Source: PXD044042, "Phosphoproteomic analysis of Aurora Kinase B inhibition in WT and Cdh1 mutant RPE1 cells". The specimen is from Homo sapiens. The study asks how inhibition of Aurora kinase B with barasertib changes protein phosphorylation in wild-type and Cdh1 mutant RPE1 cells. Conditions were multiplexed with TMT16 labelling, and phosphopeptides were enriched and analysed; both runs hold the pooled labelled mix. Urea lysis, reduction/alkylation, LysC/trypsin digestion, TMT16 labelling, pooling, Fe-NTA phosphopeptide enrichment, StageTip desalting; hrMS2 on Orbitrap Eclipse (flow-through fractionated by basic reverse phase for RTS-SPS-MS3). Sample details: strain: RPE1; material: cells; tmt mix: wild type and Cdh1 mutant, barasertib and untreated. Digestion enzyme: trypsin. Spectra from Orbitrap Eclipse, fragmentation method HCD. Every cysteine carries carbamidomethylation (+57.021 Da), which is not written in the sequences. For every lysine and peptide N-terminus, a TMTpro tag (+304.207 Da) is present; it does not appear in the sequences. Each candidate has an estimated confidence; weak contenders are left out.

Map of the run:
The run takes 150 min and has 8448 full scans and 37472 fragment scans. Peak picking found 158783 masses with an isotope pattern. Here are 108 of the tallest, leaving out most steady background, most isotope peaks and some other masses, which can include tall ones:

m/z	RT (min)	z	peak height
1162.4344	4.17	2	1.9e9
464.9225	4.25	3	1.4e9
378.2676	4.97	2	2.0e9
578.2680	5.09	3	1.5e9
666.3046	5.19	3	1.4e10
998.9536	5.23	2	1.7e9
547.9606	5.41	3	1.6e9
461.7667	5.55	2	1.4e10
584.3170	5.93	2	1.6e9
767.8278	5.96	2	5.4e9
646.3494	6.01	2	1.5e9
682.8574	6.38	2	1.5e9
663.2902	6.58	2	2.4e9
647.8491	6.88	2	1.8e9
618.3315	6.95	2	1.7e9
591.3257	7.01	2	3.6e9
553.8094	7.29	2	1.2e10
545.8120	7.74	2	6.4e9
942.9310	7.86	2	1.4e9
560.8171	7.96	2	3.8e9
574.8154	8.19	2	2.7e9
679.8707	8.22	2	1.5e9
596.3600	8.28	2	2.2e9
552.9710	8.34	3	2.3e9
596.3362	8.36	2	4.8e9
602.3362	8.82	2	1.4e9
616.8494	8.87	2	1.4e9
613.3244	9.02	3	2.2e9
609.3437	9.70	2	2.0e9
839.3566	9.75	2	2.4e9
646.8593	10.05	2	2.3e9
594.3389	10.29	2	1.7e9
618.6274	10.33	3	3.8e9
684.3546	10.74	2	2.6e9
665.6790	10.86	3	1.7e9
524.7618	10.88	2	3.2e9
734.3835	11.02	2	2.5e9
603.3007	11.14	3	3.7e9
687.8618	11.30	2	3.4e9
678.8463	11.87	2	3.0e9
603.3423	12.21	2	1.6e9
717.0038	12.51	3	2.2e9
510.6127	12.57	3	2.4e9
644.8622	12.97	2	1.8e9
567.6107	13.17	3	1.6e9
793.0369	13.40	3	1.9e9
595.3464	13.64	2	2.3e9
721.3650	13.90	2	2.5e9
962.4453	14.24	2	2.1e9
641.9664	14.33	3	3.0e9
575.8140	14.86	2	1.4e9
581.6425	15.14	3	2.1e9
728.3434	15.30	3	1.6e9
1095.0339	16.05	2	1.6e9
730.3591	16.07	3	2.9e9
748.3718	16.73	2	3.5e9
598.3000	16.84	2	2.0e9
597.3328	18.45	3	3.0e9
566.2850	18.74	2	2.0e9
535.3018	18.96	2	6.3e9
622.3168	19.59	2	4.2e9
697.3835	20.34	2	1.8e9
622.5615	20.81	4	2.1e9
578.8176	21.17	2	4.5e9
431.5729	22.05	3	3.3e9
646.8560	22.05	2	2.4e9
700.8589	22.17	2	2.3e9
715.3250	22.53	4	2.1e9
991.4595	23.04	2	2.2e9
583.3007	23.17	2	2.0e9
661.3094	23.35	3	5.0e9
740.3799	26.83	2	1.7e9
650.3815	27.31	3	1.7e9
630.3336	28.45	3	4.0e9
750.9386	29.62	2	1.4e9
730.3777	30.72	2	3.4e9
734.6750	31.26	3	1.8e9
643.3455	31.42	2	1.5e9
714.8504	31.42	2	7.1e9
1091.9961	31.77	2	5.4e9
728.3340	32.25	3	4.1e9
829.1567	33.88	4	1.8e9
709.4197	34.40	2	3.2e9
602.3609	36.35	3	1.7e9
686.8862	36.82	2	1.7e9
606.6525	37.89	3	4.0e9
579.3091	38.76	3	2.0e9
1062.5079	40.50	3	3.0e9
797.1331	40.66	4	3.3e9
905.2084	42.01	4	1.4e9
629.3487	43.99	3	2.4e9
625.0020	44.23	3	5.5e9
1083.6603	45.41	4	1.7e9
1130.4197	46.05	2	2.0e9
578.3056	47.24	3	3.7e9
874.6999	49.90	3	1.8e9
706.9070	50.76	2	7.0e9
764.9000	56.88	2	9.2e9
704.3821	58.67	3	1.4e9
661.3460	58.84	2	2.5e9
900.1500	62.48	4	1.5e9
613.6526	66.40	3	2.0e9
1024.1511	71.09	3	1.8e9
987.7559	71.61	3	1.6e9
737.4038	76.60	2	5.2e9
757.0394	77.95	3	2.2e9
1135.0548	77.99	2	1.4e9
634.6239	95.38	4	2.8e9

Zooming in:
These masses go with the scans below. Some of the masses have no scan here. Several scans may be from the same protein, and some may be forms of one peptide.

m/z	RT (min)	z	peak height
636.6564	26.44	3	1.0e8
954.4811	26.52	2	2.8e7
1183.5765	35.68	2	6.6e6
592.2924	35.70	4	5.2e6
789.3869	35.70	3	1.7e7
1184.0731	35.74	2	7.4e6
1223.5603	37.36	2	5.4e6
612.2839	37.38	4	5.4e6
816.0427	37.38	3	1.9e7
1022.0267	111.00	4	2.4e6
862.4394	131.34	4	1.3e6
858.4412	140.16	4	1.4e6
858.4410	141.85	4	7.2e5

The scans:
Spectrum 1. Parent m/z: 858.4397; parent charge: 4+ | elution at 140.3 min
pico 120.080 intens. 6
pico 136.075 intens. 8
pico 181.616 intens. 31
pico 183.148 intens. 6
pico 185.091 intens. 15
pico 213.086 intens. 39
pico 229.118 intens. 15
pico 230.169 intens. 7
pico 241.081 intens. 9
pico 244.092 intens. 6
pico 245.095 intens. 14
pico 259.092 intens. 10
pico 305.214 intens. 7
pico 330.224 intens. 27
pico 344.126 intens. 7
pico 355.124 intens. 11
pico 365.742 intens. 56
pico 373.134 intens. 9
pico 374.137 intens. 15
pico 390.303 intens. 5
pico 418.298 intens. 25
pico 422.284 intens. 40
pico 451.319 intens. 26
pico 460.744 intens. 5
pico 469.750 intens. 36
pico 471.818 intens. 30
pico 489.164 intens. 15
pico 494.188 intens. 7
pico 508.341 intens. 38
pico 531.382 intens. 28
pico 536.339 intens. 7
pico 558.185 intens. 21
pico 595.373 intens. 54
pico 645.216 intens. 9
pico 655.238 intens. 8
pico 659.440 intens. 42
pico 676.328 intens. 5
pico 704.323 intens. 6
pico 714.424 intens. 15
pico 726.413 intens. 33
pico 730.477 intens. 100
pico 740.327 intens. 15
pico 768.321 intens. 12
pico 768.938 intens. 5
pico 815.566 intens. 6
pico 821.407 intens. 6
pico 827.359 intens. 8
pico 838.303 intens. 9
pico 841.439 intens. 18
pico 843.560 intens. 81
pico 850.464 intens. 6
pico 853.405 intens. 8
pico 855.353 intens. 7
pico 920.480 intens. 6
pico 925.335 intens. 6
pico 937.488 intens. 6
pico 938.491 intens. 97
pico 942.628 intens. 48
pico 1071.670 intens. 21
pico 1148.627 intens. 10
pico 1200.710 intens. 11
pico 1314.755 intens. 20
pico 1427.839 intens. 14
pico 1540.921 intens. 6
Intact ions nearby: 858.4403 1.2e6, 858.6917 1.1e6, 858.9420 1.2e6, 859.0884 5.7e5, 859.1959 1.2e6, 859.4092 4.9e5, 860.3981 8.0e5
Fragment matches: y1 451.32, y2 508.34, y3 595.37, y4 726.41, y5 841.44, y6 938.49, y6++ 469.75, y8 1148.63, b1 418.30, b2 531.38, b3 659.44, b4 730.48, b5 843.56, b6 942.63, b7 1071.67, b8 1200.71, b9 1314.76, b10 1427.84, b11 1540.92, y6-H2O 920.48, y6-H2O++ 460.74, y13-H3PO4++ 853.41, a1 390.30, a5 815.57, internal SP 185.09, internal PD 213.09, internal VE 229.12, internal EE-H2O 241.08, internal EN 244.09, internal PM[Oxidation] 245.10, internal EE 259.09, internal PDM 344.13, internal EEN-H2O 355.12, internal EEN 373.13, internal PM[Oxidation]E 374.14, internal PM[Oxidation]ED 489.16, intact tag 305.21
Ranking:
  LLQALVEENIISPM[Oxidation]EDS[Phospho]PIPDMSGK - 0.75
  LLQALVEENIIS[Phospho]PM[Oxidation]EDSPIPDMSGK - 0.25
The site of the modification is ambiguous.
Protein: Transcriptional adapter 3 (TADA3, O75528)

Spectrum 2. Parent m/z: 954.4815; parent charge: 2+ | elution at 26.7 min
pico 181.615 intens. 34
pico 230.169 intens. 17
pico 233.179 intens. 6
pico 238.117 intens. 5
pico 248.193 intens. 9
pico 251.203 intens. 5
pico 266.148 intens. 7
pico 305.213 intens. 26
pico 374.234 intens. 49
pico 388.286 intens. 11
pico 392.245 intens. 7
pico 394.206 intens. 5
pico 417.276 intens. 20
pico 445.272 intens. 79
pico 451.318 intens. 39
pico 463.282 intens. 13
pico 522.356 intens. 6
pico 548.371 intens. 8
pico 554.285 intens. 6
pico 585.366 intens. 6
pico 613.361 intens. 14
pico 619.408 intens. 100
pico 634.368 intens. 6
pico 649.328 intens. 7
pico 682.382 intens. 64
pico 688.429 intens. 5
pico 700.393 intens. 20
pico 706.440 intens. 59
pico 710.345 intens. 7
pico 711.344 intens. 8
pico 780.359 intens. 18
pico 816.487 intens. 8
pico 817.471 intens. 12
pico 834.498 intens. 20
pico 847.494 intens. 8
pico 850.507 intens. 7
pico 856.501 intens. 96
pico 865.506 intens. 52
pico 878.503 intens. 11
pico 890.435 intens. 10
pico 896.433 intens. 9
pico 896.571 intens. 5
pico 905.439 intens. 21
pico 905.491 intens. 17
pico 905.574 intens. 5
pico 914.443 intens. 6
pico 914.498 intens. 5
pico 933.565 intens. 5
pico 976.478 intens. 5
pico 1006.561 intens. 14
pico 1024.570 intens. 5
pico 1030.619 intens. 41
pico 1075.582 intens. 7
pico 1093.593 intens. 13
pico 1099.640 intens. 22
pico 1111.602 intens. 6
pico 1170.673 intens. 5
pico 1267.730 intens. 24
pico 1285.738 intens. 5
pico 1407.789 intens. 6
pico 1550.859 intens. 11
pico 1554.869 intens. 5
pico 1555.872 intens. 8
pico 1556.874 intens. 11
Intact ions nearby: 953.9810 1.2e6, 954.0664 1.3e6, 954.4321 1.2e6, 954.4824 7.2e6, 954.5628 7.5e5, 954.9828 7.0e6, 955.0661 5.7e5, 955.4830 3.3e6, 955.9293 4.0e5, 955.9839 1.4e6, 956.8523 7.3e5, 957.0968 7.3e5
Fragment matches: y1 451.32, y2 522.36, y3 619.41, y4 706.44, y5 834.50, y6 933.57, y7 1030.62, b4 711.34, y4-H2O 688.43, y5-H2O 816.49, y5-NH3 817.47, y8-H3PO4 1099.64, y9-H3PO4 1170.67, y10-H3PO4 1267.73, y10-H3PO4++ 634.37, b2-H3PO4 445.27, b4-H3PO4 613.36, b5-H3PO4 780.36, b7-H3PO4 976.48, precursor-H3PO4++ 905.49, intact tag 305.21
Ranking:
  S[Phospho]APAS[Phospho]PVQSPAK - 0.99
Protein: Beta-adducin (ADD2, P35612)

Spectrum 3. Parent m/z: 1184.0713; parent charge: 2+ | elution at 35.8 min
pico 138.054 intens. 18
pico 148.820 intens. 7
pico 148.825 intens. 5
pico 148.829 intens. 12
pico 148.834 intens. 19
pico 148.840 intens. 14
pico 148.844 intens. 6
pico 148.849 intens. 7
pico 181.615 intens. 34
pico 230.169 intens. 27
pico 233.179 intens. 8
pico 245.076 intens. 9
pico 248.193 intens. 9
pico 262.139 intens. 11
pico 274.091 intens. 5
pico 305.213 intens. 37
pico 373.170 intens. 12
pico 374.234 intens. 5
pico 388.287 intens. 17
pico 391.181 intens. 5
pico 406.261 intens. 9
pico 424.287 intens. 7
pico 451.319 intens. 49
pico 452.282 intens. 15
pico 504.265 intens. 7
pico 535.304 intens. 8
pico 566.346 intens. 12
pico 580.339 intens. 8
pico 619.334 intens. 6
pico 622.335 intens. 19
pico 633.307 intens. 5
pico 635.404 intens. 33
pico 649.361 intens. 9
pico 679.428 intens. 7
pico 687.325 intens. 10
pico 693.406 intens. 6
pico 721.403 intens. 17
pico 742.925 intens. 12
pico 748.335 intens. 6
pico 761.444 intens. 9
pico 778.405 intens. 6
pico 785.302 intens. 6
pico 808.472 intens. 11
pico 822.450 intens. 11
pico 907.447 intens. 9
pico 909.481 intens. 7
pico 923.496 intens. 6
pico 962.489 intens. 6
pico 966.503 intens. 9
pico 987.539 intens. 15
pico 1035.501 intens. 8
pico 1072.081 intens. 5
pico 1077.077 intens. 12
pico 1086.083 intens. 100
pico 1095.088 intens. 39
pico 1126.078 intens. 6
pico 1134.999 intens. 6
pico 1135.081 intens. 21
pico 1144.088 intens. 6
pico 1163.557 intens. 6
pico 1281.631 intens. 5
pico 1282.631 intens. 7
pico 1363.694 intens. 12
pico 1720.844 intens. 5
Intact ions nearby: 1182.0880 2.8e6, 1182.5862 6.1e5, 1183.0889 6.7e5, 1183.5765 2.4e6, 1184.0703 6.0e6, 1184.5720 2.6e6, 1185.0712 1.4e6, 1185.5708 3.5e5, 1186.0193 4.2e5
Fragment matches: y1 451.32, y3 635.40, b1 406.26, b2 535.30, b3 622.34, b4 721.40, b5 822.45, b6 909.48, b7 966.50, b10 1281.63, y5-H3PO4 761.44, y7-H3PO4 987.54, a4 693.41, intact tag 305.21, b10 isotope 1282.63
Ranking:
  TESVTSGPMSPEGS[Phospho]PSK selected as M+1 - 0.90
Protein: Beta-adducin (ADD2, P35612)

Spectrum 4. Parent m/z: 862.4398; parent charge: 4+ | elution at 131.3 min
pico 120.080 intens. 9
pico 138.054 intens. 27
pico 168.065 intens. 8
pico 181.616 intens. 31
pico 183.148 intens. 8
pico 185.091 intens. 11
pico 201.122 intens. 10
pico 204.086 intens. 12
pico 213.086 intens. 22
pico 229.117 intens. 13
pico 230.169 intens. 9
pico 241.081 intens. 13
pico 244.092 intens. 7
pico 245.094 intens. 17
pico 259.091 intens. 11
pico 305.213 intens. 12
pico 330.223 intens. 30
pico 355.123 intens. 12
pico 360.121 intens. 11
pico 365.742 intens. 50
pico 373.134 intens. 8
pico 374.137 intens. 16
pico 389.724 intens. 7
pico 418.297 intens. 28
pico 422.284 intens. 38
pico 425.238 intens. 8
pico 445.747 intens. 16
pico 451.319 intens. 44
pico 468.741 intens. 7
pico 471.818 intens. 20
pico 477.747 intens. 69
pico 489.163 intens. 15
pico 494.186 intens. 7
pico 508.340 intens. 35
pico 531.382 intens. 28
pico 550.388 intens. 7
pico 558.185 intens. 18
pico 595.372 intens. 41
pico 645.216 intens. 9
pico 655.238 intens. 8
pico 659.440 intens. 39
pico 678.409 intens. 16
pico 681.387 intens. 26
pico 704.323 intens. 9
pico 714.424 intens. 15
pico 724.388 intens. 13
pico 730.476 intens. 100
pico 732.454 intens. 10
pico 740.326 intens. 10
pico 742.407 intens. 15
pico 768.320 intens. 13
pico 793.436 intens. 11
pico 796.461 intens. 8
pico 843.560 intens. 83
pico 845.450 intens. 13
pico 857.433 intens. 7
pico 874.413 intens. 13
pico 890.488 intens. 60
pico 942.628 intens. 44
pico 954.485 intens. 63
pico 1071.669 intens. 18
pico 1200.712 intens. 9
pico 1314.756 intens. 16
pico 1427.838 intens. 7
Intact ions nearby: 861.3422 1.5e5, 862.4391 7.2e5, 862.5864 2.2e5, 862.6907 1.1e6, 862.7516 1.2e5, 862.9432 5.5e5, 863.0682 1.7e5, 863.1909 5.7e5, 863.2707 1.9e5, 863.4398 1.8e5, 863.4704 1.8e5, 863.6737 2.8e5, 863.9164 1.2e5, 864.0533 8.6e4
Fragment matches: y1 451.32, y2 508.34, y3 595.37, y4 742.41, y5 857.43, y6 954.49, y6++ 477.75, b1 418.30, b2 531.38, b3 659.44, b4 730.48, b5 843.56, b6 942.63, b7 1071.67, b8 1200.71, b9 1314.76, b10 1427.84, y4-CH4SO 678.41, y5-CH4SO 793.44, y6-CH4SO 890.49, y6-CH4SO++ 445.75, y6-H2O++ 468.74, internal SP 185.09, internal VE-CO 201.12, internal PD 213.09, internal VE 229.12, internal EE-H2O 241.08, internal EN 244.09, internal PM[Oxidation] 245.09, internal EE 259.09, internal EEN-H2O 355.12, internal PDM[Oxidation] 360.12, internal EEN 373.13, internal PM[Oxidation]E 374.14, internal PM[Oxidation]ED 489.16, intact tag 305.21
Ranking:
  LLQALVEENIIS[Phospho]PM[Oxidation]EDSPIPDM[Oxidation]SGK - 0.55
  LLQALVEENIISPM[Oxidation]EDS[Phospho]PIPDM[Oxidation]SGK - 0.45
The site of the modification is ambiguous.
Protein: Transcriptional adapter 3 (TADA3, O75528)

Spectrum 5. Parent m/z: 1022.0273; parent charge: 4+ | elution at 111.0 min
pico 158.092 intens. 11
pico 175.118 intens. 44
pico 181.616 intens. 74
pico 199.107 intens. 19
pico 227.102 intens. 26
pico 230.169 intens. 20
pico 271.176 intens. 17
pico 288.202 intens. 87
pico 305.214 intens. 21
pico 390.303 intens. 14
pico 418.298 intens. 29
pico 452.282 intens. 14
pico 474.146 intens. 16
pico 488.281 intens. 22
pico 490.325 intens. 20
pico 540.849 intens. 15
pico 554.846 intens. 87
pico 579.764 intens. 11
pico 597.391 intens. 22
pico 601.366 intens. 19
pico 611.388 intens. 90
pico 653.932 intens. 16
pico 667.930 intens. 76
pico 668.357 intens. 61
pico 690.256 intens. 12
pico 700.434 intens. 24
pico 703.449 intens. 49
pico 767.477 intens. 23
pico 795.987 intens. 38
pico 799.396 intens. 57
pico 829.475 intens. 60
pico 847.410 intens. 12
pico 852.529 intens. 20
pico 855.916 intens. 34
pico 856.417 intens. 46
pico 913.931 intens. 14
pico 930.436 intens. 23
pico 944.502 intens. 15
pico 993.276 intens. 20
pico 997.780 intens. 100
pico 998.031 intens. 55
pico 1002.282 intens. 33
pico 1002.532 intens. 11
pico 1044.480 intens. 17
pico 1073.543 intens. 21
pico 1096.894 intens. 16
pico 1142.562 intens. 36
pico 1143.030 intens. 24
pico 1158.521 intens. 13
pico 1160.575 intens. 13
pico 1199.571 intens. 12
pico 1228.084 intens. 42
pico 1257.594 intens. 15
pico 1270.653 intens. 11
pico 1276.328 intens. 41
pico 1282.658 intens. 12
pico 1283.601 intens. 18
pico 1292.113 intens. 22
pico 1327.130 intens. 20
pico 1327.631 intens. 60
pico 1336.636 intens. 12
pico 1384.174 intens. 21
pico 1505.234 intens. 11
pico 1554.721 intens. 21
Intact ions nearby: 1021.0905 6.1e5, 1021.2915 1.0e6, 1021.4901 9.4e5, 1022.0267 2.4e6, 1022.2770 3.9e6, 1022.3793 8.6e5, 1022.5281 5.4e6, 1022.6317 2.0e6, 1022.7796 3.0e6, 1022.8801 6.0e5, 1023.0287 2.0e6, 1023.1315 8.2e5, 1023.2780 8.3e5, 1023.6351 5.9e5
Fragment matches: y1 175.12, y2 288.20, y4 488.28, y5 601.37, y6 700.43, y7 829.48, y8 944.50, y9 1073.54, b1 418.30, b3++ 490.33, b4++ 554.85, b5++ 611.39, b6++ 667.93, b7++ 703.45, b8++ 767.48, b9++ 795.99, b10++ 852.53, y1-NH3 158.09, y2-NH3 271.18, y10-H3PO4 1142.56, y11-H3PO4 1257.59, y14-H3PO4 1554.72, y15-H3PO4++ 855.92, y24-H3PO4++ 1327.13, a1 390.30, intact tag 305.21, y15-H3PO4++ isotope 856.42, y24-H3PO4++ isotope 1327.63
Ranking:
  IKEELIAQGLLESEDRPAEDS[Phospho]EDEVLAELR - 0.99
Protein: Transcriptional adapter 3 (TADA3, O75528)

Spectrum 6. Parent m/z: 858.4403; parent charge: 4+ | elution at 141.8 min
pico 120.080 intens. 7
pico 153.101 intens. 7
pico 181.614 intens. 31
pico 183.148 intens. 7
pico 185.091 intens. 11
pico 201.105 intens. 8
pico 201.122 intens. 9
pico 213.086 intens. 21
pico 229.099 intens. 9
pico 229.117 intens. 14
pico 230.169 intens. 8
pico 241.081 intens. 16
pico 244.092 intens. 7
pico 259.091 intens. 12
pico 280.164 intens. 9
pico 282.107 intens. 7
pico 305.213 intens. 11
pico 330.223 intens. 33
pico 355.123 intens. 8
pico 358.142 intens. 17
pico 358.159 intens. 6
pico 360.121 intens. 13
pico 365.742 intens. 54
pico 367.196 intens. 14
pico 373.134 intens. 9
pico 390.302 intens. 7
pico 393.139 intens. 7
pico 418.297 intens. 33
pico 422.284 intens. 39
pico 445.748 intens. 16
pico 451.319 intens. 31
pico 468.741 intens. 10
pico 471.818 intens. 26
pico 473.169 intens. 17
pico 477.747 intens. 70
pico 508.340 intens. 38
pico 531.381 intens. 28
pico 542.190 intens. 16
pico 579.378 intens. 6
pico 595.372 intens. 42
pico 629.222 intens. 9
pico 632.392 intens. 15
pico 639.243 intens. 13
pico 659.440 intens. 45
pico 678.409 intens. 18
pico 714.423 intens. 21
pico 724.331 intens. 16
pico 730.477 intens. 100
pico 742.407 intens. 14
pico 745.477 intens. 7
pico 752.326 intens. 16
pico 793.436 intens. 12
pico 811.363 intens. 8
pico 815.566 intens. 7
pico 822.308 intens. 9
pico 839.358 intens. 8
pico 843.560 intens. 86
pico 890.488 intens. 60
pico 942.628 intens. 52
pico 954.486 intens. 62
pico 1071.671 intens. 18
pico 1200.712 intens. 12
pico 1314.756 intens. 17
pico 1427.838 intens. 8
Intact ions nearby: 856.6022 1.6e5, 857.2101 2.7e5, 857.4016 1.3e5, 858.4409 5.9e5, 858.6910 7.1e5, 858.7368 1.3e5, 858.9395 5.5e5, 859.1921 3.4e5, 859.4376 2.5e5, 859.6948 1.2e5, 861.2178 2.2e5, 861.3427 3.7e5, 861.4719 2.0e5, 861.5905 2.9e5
Fragment matches: y1 451.32, y2 508.34, y3 595.37, y4 742.41, y6 954.49, y6++ 477.75, b1 418.30, b2 531.38, b3 659.44, b4 730.48, b5 843.56, b6 942.63, b7 1071.67, b8 1200.71, b9 1314.76, b10 1427.84, y4-CH4SO 678.41, y5-CH4SO 793.44, y6-CH4SO 890.49, y6-CH4SO++ 445.75, y6-H2O++ 468.74, a1 390.30, a5 815.57, internal SP 185.09, internal PM-CO 201.11, internal VE-CO 201.12, internal PD 213.09, internal PM 229.10, internal VE 229.12, internal EE-H2O 241.08, internal EN 244.09, internal EE 259.09, internal EEN-H2O 355.12, internal PME 358.14, internal VEE 358.16, internal PDM[Oxidation] 360.12, internal EEN 373.13, internal PMED 473.17, intact tag 305.21
Ranking:
  LLQALVEENIIS[Phospho]PMEDSPIPDM[Oxidation]SGK - 0.55
  LLQALVEENIISPMEDS[Phospho]PIPDM[Oxidation]SGK - 0.45
The site of the modification is ambiguous.
Protein: Transcriptional adapter 3 (TADA3, O75528)

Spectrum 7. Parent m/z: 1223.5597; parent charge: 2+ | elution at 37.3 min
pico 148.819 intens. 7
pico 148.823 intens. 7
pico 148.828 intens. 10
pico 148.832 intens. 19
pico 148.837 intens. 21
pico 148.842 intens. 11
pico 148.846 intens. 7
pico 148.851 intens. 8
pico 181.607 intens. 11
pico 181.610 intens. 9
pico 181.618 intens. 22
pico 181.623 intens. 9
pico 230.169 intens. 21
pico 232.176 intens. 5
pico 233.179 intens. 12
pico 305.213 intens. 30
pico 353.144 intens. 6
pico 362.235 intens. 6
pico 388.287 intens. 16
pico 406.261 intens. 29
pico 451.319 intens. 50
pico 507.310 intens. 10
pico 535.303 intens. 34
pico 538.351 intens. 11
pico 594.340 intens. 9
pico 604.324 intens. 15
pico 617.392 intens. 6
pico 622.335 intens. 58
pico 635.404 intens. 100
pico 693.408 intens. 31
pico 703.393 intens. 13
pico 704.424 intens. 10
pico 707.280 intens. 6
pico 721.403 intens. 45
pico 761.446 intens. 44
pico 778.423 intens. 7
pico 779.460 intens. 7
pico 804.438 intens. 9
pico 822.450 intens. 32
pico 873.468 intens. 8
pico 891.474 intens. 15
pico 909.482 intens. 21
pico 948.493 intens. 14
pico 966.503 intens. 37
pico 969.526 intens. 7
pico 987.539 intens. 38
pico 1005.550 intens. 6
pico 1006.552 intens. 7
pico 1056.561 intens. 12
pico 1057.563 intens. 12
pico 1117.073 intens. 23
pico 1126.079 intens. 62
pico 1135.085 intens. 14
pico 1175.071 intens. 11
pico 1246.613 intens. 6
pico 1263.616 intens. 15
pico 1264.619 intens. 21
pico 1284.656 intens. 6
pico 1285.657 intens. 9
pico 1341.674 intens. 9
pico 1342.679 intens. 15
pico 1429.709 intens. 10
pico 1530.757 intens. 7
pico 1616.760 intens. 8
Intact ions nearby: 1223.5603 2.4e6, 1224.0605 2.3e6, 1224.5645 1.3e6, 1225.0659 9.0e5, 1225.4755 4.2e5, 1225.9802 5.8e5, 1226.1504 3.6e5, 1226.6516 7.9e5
Fragment matches: y1 451.32, y2 538.35, y3 635.40, b1 406.26, b2 535.30, b3 622.34, b4 721.40, b5 822.45, b6 909.48, b7 966.50, y3-H2O 617.39, y4-H3PO4 704.42, y5-H3PO4 761.45, y7-H3PO4 987.54, b3-H2O 604.32, b4-H2O 703.39, b5-H2O 804.44, b6-H2O 891.47, b7-H2O 948.49, b10-H3PO4 1263.62, a2 507.31, a3 594.34, a4 693.41, intact tag 305.21, b10-H3PO4 isotope 1264.62
Ranking:
  TESVTSGPMS[Phospho]PEGS[Phospho]PSK - 0.99
Protein: Beta-adducin (ADD2, P35612)

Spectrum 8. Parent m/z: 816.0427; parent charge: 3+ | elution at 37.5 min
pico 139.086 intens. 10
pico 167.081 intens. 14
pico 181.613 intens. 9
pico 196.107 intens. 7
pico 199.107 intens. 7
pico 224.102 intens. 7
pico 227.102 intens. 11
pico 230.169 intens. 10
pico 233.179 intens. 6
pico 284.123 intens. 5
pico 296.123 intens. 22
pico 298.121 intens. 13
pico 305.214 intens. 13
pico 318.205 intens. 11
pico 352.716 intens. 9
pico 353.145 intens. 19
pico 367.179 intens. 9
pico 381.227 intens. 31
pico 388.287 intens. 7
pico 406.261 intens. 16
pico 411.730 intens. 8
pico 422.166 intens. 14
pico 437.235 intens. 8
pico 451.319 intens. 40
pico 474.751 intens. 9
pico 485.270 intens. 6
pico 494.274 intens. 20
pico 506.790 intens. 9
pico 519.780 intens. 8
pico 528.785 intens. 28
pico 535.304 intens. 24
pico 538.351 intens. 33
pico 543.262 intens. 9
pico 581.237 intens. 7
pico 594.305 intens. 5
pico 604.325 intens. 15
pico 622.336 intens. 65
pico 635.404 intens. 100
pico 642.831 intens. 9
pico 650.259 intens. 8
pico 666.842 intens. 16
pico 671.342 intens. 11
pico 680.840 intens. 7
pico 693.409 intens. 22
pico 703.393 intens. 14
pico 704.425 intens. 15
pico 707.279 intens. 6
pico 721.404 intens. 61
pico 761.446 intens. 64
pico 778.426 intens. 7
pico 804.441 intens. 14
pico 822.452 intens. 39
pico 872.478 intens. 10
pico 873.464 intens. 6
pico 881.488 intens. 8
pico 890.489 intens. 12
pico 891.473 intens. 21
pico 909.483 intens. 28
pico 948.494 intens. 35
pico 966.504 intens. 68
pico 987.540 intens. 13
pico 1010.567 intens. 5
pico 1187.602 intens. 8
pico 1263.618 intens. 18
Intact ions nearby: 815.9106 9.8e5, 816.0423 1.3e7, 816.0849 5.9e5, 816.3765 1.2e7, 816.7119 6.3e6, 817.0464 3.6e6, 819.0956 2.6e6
Same neutral mass as scan 7, in a different charge state and at about the same time. Recurring here: scan 7's b3, b4, b5, b6, b7, y1, y2 and y3.
Fragment matches: y1 451.32, y2 538.35, y3 635.40, y3++ 318.21, y7++ 543.26, b1 406.26, b2 535.30, b3 622.34, b4 721.40, b5 822.45, b6 909.48, b7 966.50, y4-H3PO4 704.43, y4-H3PO4++ 352.72, y5-H3PO4 761.45, y5-H3PO4++ 381.23, y6-H3PO4 890.49, y7-H3PO4 987.54, y7-H3PO4++ 494.27, b3-H2O 604.33, b4-H2O 703.39, b5-H2O 804.44, b6-H2O 891.47, b7-H2O 948.49, b10-H3PO4 1263.62, a4 693.41, a6 881.49, internal PE-CO 199.11, internal PE 227.10, internal PEG 284.12, intact tag 305.21
Ranking:
  TESVTSGPMS[Phospho]PEGS[Phospho]PSK - 0.99
Protein: Beta-adducin (ADD2, P35612)

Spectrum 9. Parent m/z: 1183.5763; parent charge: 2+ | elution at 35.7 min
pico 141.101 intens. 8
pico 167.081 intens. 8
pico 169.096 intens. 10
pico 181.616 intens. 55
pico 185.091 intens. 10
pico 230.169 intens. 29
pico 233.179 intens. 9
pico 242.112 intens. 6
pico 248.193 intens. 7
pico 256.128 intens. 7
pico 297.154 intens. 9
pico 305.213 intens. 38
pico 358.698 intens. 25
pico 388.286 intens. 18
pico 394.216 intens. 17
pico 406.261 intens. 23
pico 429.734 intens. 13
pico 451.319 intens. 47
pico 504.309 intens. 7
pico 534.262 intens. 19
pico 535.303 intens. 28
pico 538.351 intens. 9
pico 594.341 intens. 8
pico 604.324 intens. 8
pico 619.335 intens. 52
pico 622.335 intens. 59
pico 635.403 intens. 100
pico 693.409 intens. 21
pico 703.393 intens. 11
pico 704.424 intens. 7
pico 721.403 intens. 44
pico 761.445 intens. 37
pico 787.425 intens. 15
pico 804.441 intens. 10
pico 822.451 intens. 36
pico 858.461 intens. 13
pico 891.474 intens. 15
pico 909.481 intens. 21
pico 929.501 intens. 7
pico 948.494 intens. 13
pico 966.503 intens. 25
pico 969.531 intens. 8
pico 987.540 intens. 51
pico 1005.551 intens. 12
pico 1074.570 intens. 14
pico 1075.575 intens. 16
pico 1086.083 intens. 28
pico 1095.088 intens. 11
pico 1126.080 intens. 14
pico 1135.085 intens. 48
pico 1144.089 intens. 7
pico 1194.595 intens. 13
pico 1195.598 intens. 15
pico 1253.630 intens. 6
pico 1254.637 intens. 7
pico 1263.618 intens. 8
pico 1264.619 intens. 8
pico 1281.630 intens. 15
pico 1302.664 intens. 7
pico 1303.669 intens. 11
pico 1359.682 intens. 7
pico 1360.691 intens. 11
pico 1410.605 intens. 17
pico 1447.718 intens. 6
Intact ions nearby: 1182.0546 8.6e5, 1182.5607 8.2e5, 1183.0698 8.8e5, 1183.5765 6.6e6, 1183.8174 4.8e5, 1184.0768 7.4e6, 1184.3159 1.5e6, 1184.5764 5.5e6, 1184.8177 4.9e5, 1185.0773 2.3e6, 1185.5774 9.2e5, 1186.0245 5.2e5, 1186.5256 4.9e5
Against scan 7, the neutral mass is about 79.97 Da lighter. Recurring here: scan 7's b3, b4, b5, b6, b7, y1, y2 and y3.
Fragment matches: y1 451.32, y2 538.35, y3 635.40, b1 406.26, b2 535.30, b3 622.34, b4 721.40, b5 822.45, b6 909.48, b7 966.50, b9 1194.60, b10 1281.63, y4-H3PO4 704.42, y5-H3PO4 761.45, y7-H3PO4 987.54, y8-H3PO4 1074.57, y10-H3PO4 1302.66, y11-H3PO4 1359.68, b3-H2O 604.32, b4-H2O 703.39, b5-H2O 804.44, b6-H2O 891.47, b7-H2O 948.49, b10-H2O 1263.62, a3 594.34, a4 693.41, a10 1253.63, internal SP-H2O 167.08, internal SP 185.09, internal SGP 242.11, intact tag 305.21, y8-H3PO4 isotope 1075.58, b9 isotope 1195.60, a10 isotope 1254.64, b10-H2O isotope 1264.62, y11-H3PO4 isotope 1360.69
Ranking:
  TESVTSGPMSPEGS[Phospho]PSK - 0.99
Protein: Beta-adducin (ADD2, P35612)

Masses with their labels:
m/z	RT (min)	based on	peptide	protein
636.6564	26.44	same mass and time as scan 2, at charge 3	S[Phospho]APAS[Phospho]PVQSPAK	ADD2
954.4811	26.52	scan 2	S[Phospho]APAS[Phospho]PVQSPAK	ADD2
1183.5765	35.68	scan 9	TESVTSGPMSPEGS[Phospho]PSK	ADD2
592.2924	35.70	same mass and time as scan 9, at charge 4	TESVTSGPMSPEGS[Phospho]PSK	ADD2
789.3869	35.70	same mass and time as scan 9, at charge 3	TESVTSGPMSPEGS[Phospho]PSK	ADD2
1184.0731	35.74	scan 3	TESVTSGPMSPEGS[Phospho]PSK selected as M+1	ADD2
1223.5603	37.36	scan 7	TESVTSGPMS[Phospho]PEGS[Phospho]PSK	ADD2
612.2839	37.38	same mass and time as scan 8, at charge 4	TESVTSGPMS[Phospho]PEGS[Phospho]PSK	ADD2
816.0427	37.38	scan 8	TESVTSGPMS[Phospho]PEGS[Phospho]PSK	ADD2
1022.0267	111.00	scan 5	IKEELIAQGLLESEDRPAEDS[Phospho]EDEVLAELR	TADA3
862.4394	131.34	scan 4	LLQALVEENIIS[Phospho]PM[Oxidation]EDSPIPDM[Oxidation]SGK (site uncertain)	TADA3
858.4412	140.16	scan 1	LLQALVEENIISPM[Oxidation]EDS[Phospho]PIPDMSGK (site uncertain)	TADA3
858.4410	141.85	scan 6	LLQALVEENIIS[Phospho]PMEDSPIPDM[Oxidation]SGK (site uncertain)	TADA3

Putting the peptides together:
- Scans 1, 4, 5 and 6: 2 peptides of Transcriptional adapter 3 (TADA3, O75528). These scans cover residues 264-288 and 318-347 of its 432 residues.
- Scans 2, 3, 7, 8 and 9: 2 peptides of Beta-adducin (ADD2, P35612). These scans cover residues 596-607 and 684-700 of its 726 residues.